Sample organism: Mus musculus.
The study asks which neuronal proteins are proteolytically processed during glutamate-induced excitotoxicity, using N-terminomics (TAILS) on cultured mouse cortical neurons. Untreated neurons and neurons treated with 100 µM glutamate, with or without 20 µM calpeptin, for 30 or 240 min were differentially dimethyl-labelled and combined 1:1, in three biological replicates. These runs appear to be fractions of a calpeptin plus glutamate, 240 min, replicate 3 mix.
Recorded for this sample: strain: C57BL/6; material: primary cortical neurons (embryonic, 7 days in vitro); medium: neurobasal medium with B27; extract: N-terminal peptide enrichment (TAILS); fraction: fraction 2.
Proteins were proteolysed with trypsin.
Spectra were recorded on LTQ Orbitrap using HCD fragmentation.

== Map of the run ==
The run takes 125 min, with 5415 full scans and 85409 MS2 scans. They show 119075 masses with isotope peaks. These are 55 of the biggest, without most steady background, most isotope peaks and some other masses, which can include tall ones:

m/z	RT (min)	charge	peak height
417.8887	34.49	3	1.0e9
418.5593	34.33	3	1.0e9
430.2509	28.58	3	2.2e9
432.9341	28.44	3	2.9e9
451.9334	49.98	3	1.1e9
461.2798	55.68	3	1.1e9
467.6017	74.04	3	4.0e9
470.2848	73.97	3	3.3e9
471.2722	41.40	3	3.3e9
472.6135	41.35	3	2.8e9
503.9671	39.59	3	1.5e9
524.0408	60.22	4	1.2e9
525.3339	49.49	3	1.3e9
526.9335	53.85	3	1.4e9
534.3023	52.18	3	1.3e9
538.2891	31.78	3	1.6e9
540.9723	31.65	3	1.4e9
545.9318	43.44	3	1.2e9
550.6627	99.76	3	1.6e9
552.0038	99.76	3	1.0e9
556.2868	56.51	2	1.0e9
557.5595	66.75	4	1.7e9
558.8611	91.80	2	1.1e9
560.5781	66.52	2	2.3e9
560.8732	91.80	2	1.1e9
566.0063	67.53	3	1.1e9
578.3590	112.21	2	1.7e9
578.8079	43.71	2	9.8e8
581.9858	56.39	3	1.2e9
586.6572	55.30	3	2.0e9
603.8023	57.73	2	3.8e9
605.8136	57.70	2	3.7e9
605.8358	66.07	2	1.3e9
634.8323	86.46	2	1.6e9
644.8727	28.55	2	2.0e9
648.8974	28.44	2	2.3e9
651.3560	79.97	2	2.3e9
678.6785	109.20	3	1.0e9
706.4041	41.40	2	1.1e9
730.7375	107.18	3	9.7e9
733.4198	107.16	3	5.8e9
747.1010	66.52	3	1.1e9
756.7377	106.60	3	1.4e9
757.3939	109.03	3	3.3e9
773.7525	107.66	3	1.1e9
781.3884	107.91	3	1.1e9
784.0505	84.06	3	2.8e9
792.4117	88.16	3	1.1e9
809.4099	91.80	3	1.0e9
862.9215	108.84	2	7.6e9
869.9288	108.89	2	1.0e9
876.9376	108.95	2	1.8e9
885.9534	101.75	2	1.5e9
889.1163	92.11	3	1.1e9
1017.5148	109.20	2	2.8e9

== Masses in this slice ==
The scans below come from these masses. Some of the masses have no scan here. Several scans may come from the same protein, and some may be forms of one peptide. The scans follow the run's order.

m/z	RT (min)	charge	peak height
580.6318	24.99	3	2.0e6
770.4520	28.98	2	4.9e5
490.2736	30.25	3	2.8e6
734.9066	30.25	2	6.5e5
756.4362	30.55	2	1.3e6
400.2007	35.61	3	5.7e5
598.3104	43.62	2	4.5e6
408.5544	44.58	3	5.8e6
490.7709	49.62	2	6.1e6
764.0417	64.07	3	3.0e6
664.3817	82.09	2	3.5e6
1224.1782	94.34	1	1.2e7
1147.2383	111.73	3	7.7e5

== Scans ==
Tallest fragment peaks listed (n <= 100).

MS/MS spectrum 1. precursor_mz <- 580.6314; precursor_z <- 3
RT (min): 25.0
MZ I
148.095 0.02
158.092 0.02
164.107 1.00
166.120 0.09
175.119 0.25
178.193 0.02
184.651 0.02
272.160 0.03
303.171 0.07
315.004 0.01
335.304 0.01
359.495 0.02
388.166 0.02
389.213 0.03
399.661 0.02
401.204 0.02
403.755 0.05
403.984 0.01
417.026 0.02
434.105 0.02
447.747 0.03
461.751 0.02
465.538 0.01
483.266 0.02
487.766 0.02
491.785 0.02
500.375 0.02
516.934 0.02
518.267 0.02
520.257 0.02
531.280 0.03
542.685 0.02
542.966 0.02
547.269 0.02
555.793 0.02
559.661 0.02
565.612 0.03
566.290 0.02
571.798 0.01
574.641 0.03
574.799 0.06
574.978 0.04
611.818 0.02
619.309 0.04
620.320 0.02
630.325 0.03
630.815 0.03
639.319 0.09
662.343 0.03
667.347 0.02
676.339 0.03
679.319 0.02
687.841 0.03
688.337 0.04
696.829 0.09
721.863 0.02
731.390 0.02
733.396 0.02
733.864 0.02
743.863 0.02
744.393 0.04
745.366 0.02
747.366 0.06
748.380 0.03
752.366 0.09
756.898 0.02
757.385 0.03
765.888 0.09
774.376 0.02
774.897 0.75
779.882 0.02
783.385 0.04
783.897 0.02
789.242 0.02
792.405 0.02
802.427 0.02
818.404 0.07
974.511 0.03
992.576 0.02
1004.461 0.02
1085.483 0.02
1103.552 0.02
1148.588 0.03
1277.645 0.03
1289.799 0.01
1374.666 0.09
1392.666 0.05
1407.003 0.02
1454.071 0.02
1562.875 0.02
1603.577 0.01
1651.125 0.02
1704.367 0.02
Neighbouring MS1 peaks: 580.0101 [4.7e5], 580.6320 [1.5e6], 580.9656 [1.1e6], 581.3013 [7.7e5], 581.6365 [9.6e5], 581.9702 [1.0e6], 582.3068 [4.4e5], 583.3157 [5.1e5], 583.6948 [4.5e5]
Fragment matches:
mz,ion
175.119,y1 +R
389.213,y3 +VD
518.267,y4 +E
619.309,y5 +T
747.366,y6 +Q
818.404,y7 +A
974.511,y8 +K(me2)
487.766,y8++
531.280,y9++ +S
1148.588,y10 +S
574.799,y10++
1277.645,y11 +E
639.319,y11++
1392.666,y12 +D
696.829,y12++
774.897,y13++ +K(me2)
516.934,y13+++
679.319,b5
461.751,b7++ +SK(me2)
611.818,b10++ +AQT
676.339,b11++ +E
783.385,b13++ +VD
158.092,y1-NH3
566.290,y10-NH3++
630.325,y11-H2O++
630.815,y11-NH3++
1374.666,y12-H2O
687.841,y12-H2O++
765.888,y13-H2O++
1103.552,b9-H2O
667.347,b11-H2O++
774.376,b13-H2O++
164.107,a1
272.160,K(me2)D internal
401.204,K(me2)DE internal
688.337,y12-H2O++ M+1
Putative peptide: (me2)-YK(me2)DESSK(me2)AQTEVDR
ID confidence: strong
Runners-up: -

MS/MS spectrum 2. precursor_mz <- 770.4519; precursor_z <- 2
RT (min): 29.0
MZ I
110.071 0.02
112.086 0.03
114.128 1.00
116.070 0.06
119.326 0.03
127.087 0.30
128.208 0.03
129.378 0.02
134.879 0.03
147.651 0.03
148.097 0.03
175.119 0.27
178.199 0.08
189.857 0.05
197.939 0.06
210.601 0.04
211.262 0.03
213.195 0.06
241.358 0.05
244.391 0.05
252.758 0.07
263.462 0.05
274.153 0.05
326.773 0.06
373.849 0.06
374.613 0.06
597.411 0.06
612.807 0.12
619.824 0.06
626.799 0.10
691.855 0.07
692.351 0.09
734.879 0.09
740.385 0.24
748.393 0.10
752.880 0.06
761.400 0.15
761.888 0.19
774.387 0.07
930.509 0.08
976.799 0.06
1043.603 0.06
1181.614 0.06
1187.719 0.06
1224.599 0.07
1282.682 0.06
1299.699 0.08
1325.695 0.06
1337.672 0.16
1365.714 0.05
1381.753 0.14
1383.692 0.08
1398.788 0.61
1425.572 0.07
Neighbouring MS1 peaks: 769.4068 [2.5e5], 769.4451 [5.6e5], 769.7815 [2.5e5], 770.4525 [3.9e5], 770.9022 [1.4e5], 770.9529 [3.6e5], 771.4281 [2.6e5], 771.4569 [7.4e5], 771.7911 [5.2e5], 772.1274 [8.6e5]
Fragment matches:
mz,ion
175.119,y1 +R
774.387,y6
930.509,y7 +K(me2)
1043.603,y8 +L
1299.699,y10 +QQ
1398.788,y11 +V
1282.682,y10-NH3
1381.753,y11-NH3
114.128,a1
213.195,a2
112.086,R-NH3 immonium
Putative peptide: (me2)-LVQQLK(me2)QQTQNR
ID confidence: strong
Runners-up: -

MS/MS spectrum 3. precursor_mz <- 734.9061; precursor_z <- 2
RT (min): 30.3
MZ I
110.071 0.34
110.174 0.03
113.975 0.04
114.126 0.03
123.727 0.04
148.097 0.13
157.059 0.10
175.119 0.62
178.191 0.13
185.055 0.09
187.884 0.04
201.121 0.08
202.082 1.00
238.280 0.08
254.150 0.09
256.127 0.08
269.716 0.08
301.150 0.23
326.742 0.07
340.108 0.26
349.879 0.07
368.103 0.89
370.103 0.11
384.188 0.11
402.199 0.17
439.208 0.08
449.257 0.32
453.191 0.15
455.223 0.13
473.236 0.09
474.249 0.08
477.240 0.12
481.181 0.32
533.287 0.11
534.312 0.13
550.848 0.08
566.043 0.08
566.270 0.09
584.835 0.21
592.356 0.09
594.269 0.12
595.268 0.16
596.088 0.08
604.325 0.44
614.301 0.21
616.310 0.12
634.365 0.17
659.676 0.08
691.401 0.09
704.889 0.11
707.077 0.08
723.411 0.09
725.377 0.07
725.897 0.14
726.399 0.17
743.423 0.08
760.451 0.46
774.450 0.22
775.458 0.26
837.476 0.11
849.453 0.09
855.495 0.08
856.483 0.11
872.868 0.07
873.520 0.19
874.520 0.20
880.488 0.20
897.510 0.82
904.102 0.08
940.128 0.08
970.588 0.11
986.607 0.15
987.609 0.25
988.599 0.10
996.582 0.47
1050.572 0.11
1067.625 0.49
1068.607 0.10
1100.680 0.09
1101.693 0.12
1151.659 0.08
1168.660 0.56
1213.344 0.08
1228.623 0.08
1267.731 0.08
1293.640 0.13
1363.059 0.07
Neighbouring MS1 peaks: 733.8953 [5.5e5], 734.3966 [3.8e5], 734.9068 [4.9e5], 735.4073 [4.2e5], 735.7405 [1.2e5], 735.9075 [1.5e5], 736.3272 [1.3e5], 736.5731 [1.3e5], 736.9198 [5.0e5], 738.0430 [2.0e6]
Fragment matches:
mz,ion
175.119,y1 +R
533.287,y4 +NIM
604.325,y5 +A
760.451,y6 +K(me2)
897.510,y7 +H
449.257,y7++
996.582,y8 +V
1067.625,y9 +A
534.312,y9++
1168.660,y10 +T
584.835,y10++
1267.731,y11 +V
634.365,y11++
202.082,b2 +SN
301.150,b3 +V
402.199,b4 +T
473.236,b5 +A
1050.572,b10
743.423,y6-NH3
880.488,y7-NH3
185.055,b2-NH3
384.188,b4-H2O
455.223,b5-H2O
725.897,prec-H2O++
726.399,prec-NH3++
110.071,H immonium
Putative peptide: SNVTAVHK(me2)ANIMR
ID confidence: strong
Runners-up: -

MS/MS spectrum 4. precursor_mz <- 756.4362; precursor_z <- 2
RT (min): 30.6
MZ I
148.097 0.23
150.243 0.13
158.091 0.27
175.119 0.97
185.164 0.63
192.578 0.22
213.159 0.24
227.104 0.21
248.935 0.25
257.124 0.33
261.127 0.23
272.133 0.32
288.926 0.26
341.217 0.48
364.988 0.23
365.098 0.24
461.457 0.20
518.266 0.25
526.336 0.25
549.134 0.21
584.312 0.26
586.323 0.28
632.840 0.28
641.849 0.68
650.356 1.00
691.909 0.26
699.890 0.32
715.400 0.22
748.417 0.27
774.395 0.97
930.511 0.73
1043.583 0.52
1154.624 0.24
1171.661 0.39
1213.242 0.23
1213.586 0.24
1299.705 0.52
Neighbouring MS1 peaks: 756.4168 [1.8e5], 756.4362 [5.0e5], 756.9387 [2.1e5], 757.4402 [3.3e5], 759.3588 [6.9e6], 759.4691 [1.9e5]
Against scan 2, the neutral mass is about 28.03 Da lighter. The peaks in common include scan 2's y1, y7, y8 and y10.
Fragment matches:
mz,ion
175.119,y1 +R
518.266,y4 +TQN
930.511,y7 +K(me2)QQ
1043.583,y8 +L
1171.661,y9 +Q
586.323,y9++
1299.705,y10 +Q
650.356,y10++
699.890,y11++ +V
213.159,b2 +LV
341.217,b3 +Q
158.091,y1-NH3
272.133,y2-NH3
1154.624,y9-NH3
641.849,y10-NH3++
185.164,a2
257.124,QQ internal
Putative peptide: LVQQLK(me2)QQTQNR
ID confidence: strong
Runners-up: -

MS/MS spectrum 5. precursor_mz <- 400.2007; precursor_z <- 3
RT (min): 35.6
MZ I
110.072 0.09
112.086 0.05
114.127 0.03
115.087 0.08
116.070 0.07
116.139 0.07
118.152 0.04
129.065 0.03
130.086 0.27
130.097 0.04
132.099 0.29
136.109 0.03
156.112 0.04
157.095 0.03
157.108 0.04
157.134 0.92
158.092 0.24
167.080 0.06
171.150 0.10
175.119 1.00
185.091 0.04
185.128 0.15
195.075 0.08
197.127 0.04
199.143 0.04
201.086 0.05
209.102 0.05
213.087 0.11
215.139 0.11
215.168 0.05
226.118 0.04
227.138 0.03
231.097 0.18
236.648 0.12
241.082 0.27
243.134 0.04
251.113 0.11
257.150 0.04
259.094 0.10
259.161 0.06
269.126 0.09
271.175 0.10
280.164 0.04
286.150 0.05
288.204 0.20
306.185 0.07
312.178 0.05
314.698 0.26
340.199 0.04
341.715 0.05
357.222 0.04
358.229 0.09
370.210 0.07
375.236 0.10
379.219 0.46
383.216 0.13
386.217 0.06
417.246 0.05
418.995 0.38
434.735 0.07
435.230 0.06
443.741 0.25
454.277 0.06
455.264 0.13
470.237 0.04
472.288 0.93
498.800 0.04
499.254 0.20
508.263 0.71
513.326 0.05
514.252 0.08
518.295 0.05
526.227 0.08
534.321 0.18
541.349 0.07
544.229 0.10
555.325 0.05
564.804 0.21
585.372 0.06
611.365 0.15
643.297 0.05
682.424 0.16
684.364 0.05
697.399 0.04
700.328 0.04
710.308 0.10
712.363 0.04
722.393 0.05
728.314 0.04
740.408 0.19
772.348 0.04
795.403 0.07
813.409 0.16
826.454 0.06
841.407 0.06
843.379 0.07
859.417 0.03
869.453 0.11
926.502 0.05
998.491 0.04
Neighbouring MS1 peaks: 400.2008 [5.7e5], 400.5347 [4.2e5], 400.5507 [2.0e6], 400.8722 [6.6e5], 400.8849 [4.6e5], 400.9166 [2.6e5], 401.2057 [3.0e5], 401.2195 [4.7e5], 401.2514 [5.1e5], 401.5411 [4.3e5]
Fragment matches:
mz,ion
175.119,y1 +R
312.178,y2 +H
383.216,y3 +A
514.252,y4 +M
643.297,y5 +E
772.348,y6 +E
843.379,y7 +A
257.150,b2 +(me2)-EV
157.108,y1-H2O
158.092,y1-NH3
130.086,a1
110.072,H immonium
112.086,R-NH3 immonium
Putative peptide: (me2)-EVVAEEMAHR
ID confidence: strong
Runners-up: PAGEGQGEPSLR via the M+1 peak (very weak)

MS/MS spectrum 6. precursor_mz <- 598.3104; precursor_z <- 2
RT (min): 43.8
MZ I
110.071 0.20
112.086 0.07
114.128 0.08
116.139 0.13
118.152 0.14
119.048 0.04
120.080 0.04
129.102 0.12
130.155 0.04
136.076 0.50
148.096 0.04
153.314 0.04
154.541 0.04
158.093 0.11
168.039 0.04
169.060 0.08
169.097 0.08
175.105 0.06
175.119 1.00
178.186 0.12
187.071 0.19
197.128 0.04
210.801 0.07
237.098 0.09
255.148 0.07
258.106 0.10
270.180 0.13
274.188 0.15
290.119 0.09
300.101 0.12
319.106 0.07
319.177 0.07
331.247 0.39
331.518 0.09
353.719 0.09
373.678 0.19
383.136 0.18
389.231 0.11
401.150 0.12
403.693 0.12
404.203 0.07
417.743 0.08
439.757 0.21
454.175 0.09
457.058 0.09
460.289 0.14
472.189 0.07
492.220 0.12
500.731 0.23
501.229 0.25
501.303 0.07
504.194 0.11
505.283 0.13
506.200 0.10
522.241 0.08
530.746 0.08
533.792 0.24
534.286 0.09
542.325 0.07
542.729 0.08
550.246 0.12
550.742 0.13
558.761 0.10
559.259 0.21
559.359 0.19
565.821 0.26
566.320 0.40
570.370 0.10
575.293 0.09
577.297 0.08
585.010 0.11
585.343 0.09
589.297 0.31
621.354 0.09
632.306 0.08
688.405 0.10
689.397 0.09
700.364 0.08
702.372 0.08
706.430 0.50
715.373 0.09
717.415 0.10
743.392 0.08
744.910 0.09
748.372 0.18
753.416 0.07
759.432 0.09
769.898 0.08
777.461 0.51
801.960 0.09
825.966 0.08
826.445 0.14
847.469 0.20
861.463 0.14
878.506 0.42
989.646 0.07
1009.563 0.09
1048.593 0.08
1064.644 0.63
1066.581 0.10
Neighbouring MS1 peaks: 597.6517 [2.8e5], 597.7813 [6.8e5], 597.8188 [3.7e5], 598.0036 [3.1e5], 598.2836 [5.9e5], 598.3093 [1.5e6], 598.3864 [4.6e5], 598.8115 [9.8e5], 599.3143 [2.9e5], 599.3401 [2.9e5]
Fragment matches:
mz,ion
175.119,y1 +R
331.247,y2 +K(me2)
460.289,y3 +E
559.359,y4 +V
706.430,y5 +F
353.719,y5++
777.461,y6 +A
389.231,y6++
878.506,y7 +T
439.757,y7++
1009.563,y8 +M
505.283,y8++
1066.581,y9 +G
533.792,y9++
187.071,b2 +EG
158.093,y1-NH3
542.325,y4-NH3
688.405,y5-H2O
689.397,y5-NH3
169.060,b2-H2O
300.101,b3-H2O
401.150,b4-H2O
472.189,b5-H2O
290.119,a3
589.297,prec-H2O++
112.086,R-NH3 immonium
120.080,F immonium
Putative peptide: EGMTAFVEK(me2)R
ID confidence: strong
Runners-up: -

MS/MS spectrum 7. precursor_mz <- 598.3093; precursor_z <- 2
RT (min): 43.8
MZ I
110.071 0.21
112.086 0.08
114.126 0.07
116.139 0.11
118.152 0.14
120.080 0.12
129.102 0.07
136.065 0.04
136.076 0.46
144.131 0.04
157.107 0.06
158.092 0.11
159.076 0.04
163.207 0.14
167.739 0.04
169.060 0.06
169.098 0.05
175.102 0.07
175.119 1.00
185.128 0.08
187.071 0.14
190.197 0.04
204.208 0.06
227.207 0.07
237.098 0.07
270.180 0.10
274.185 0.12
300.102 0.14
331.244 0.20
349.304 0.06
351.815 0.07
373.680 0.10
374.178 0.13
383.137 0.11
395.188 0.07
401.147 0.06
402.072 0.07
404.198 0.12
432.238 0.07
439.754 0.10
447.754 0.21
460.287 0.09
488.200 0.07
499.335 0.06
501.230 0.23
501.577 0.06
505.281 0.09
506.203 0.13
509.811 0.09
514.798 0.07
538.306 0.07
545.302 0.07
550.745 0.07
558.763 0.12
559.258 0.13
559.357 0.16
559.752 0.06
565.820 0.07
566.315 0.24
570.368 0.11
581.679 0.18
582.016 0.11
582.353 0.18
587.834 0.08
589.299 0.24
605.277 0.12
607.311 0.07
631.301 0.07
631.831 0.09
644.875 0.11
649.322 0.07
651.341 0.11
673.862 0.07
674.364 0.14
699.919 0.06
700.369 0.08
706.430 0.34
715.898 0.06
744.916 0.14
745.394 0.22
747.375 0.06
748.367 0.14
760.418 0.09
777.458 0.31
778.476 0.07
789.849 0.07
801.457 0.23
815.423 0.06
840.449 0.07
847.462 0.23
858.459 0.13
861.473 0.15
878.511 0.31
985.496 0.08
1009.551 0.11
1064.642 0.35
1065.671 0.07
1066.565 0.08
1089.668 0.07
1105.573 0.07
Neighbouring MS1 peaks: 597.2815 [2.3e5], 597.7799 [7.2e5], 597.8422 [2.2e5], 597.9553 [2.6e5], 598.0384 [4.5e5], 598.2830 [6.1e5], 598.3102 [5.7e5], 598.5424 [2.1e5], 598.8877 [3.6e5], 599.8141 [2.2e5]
The same precursor as scan 6 and at about the same time. Shared peaks include scan 6's y4, y5, y6, y7, y7++, y8, y8++ and y9.
Fragment matches:
mz,ion
175.119,y1 +R
331.244,y2 +K(me2)
460.287,y3 +E
559.357,y4 +V
706.430,y5 +F
777.458,y6 +A
878.511,y7 +T
439.754,y7++
1009.551,y8 +M
505.281,y8++
1066.565,y9 +G
187.071,b2 +EG
157.107,y1-H2O
158.092,y1-NH3
861.473,y7-NH3
169.060,b2-H2O
300.102,b3-H2O
401.147,b4-H2O
159.076,a2
589.299,prec-H2O++
112.086,R-NH3 immonium
120.080,F immonium
Putative peptide: EGMTAFVEK(me2)R
ID confidence: strong
Runners-up: -

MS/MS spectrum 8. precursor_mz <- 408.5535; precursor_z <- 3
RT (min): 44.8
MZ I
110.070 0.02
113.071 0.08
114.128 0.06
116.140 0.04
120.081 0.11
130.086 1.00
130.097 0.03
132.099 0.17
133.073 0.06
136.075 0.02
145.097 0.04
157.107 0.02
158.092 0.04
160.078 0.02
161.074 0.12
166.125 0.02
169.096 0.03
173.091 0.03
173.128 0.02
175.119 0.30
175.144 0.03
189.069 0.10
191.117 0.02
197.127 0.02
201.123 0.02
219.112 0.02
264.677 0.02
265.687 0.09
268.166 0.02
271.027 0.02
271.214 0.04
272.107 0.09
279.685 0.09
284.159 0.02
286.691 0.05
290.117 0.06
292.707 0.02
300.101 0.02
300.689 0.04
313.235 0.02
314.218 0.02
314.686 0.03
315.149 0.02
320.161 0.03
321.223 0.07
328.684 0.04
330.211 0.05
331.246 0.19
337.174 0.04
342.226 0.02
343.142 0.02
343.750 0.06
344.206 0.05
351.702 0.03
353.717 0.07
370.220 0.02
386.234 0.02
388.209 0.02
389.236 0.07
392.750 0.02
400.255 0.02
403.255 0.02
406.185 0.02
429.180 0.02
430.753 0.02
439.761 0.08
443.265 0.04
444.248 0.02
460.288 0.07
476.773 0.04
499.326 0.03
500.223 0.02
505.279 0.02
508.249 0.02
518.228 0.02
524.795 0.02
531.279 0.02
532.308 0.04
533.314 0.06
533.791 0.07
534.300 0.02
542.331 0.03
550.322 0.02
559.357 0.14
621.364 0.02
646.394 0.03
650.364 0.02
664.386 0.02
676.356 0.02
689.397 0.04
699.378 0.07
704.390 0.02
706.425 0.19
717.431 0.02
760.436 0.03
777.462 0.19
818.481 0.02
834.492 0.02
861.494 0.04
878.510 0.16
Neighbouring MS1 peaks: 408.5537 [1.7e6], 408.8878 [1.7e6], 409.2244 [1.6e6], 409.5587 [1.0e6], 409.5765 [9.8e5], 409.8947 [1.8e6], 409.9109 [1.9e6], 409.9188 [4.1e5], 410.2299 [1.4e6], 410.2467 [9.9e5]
Relative to scan 6, this peptide measures about 28.03 Da heavier. Shared peaks include that scan's y5, y5++, y6, y6++, y7, y7++, y8++ and y9++.
Fragment matches:
mz,ion
175.119,y1 +R
331.246,y2 +K(me2)
166.125,y2++
460.288,y3 +E
559.357,y4 +V
706.425,y5 +F
353.717,y5++
777.462,y6 +A
389.236,y6++
878.510,y7 +T
439.761,y7++
505.279,y8++ +M
533.791,y9++ +G
518.228,b5
157.107,y1-H2O
158.092,y1-NH3
313.235,y2-H2O
314.218,y2-NH3
443.265,y3-NH3
542.331,y4-NH3
689.397,y5-NH3
760.436,y6-NH3
430.753,y7-H2O++
429.180,b4-H2O
500.223,b5-H2O
130.086,a1
145.097,TA-CO internal
161.074,GM-CO internal
173.091,TA internal
189.069,GM internal
191.117,AF-CO internal
219.112,AF internal
272.107,GMT-H2O internal
290.117,GMT internal
320.161,TAF internal
120.081,F immonium
Putative peptide: (me2)-EGMTAFVEK(me2)R
ID confidence: strong
Runners-up: -

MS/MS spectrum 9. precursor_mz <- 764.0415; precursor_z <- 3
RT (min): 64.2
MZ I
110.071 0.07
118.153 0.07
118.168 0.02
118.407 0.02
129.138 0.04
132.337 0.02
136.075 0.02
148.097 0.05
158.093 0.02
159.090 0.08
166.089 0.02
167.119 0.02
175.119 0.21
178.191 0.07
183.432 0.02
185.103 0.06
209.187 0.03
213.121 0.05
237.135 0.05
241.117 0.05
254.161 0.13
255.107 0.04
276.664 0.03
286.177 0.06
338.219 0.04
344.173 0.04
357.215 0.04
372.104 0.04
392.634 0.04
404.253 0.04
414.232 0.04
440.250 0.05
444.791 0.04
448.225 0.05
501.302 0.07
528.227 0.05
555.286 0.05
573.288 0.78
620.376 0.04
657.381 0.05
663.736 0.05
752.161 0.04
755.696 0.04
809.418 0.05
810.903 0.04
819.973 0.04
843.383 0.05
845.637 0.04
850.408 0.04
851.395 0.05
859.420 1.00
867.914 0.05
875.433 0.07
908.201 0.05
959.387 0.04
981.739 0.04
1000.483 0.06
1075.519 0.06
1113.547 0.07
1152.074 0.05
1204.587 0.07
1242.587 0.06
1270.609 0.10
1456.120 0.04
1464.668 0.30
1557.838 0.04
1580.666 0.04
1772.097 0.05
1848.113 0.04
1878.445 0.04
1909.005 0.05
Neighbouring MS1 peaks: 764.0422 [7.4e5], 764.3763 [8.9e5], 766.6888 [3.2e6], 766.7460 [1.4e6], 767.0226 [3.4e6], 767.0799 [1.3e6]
Fragment matches:
mz,ion
175.119,y1 +R
448.225,y3 +SW
875.433,y7
1075.519,y9 +AE
1464.668,y12 +PYE
810.903,y13++ +R
859.420,y14++ +P
286.177,b2 +K(me)E(me)
357.215,b3 +A
573.288,b5 +TD
158.093,y1-NH3
344.173,y2-NH3
850.408,y14-H2O++
440.250,b4-H2O
555.286,b5-H2O
809.418,b7-NH3
254.161,PR internal
136.075,Y immonium
159.090,W immonium
Putative peptide: K(me)E(me)ATDPRPYEAENAIESWR
ID confidence: strong
Runners-up: -

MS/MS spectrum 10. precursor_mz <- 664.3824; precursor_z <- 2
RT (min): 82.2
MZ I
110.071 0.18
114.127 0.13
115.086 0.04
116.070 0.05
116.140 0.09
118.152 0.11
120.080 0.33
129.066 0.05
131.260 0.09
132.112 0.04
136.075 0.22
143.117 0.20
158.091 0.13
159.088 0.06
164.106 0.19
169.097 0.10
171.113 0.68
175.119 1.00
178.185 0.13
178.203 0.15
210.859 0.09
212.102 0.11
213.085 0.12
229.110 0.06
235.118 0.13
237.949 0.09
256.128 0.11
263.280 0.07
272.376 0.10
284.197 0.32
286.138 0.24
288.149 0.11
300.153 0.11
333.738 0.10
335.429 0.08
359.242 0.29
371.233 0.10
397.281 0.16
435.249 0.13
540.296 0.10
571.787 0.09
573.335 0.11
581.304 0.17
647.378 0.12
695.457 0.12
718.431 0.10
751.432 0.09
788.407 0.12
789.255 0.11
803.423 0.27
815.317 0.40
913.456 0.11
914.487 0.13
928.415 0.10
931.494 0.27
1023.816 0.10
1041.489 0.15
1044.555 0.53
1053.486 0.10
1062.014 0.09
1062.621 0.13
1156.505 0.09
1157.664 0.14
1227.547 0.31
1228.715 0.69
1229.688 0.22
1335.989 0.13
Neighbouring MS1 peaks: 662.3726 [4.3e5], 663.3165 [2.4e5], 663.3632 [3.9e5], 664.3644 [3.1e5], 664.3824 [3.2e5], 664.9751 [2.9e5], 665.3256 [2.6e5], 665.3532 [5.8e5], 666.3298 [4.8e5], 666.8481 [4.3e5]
Fragment matches:
mz,ion
175.119,y1 +R
359.242,y3 +AL
573.335,y5 +VD
803.423,y7 +TE
931.494,y8 +Q
1044.555,y9 +L
1157.664,y10 +I
171.113,b2 +(me2)-AA
284.197,b3 +I
397.281,b4 +L
158.091,y1-NH3
143.117,a2
286.138,VDA internal
300.153,DAL internal
Putative peptide: (me2)-AAILQTEVDALR
ID confidence: strong
Runners-up: -

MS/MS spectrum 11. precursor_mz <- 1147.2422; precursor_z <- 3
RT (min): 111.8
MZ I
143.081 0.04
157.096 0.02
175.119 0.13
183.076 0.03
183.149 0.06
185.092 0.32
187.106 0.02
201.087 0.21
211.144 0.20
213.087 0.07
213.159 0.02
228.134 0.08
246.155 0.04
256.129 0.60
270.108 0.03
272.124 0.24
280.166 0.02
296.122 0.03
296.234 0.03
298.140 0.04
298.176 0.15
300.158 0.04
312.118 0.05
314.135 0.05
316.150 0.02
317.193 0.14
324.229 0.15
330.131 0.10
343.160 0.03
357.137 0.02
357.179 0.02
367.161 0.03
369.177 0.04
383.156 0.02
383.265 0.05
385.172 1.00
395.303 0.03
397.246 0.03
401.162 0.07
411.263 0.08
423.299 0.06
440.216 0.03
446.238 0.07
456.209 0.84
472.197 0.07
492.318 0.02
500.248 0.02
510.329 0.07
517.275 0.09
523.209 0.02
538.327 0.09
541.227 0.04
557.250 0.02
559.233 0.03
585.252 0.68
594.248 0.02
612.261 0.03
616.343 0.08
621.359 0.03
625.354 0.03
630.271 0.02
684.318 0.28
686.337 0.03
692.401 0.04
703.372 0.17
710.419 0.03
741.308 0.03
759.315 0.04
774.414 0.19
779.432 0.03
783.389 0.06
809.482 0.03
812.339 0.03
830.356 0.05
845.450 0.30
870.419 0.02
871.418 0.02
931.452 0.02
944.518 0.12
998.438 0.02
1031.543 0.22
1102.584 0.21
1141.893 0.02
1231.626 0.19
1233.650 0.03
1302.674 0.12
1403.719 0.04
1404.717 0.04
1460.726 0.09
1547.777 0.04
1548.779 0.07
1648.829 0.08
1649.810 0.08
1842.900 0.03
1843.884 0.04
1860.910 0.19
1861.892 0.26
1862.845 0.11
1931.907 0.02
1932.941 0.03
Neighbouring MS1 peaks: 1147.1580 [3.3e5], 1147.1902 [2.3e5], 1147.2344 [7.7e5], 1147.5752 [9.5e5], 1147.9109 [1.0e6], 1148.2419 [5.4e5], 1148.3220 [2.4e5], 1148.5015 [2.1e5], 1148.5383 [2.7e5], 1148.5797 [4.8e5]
Fragment matches:
mz,ion
175.119,y1 +R
246.155,y2 +A
317.193,y3 +A
446.238,y4 +E
517.275,y5 +A
616.343,y6 +V
703.372,y7 +S
774.414,y8 +A
845.450,y9 +A
944.518,y10 +V
1031.543,y11 +S
1102.584,y12 +A
1231.626,y13 +E
1302.674,y14 +A
1403.719,y15 +T
1460.726,y16 +G
1547.777,y17 +S
1648.829,y18 +T
1860.910,y20 +PD
1931.907,y21 +A
185.092,b2 +(ac)-AA
256.129,b3 +A
385.172,b4 +E
456.209,b5 +A
585.252,b6 +E
684.318,b7 +V
783.389,b8 +V
870.419,b9 +S
500.248,y5-NH3
300.158,y6-NH3++
686.337,y7-NH3
1842.900,y20-H2O
1843.884,y20-NH3
367.161,b4-H2O
157.096,a2
228.134,a3
357.179,a4
143.081,AA internal
183.076,AE-H2O internal
183.149,PL-CO internal
187.106,VS internal
201.087,AE internal
211.144,PL internal
213.087,PD internal
213.159,IV internal
272.124,AAE internal
280.166,SPL-H2O internal
296.122,PDT-H2O internal
298.140,VDT-H2O internal
298.176,SPL internal
312.118,EAE-H2O internal
314.135,PDT internal
316.150,VDT internal
324.229,PLI internal
330.131,EAE internal
343.160,AAEA internal
397.246,VSPL internal
411.263,SPLI internal
423.299,PLIV internal
538.327,PLIVD internal
559.233,PDTSGT internal
871.418,b9 M+1
1404.717,y15 M+1
1548.779,y17 M+1
Putative peptide: (ac)-AAAEAEVVSPLIVDTAPDTSGTAEASVAASVAEAAR
ID confidence: very strong
Runners-up: -

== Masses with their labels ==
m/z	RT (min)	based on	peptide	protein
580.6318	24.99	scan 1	(me2)-YK(me2)DESSK(me2)AQTEVDR	Erc1
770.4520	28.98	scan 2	(me2)-LVQQLK(me2)QQTQNR	Erc1
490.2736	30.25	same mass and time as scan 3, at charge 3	SNVTAVHK(me2)ANIMR	Idh3a
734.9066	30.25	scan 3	SNVTAVHK(me2)ANIMR	Idh3a
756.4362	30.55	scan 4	LVQQLK(me2)QQTQNR	Erc1
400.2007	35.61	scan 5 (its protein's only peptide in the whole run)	(me2)-EVVAEEMAHR	Fnbp1l (rests on one peptide)
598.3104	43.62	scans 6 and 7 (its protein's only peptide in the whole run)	EGMTAFVEK(me2)R	Echs1 (rests on one peptide)
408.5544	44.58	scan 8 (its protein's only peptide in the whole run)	(me2)-EGMTAFVEK(me2)R	Echs1 (rests on one peptide)
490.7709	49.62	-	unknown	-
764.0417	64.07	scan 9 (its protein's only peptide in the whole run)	K(me)E(me)ATDPRPYEAENAIESWR	Capza2 (rests on one peptide)
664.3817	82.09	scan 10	(me2)-AAILQTEVDALR	Erc1 (or a close relative)
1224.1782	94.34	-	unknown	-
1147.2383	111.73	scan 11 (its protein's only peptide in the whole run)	(ac)-AAAEAEVVSPLIVDTAPDTSGTAEASVAASVAEAAR	Trub1 (rests on one peptide)

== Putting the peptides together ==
- Scans 1, 2, 4 and 10: 3 peptides of ELKS/Rab6-interacting/CAST family member 1 (Erc1, Q99MI1). These scans cover residues 517-528, 747-760 and 972-983 of its 1120 residues. 1 of the peptides could also come from a close relative.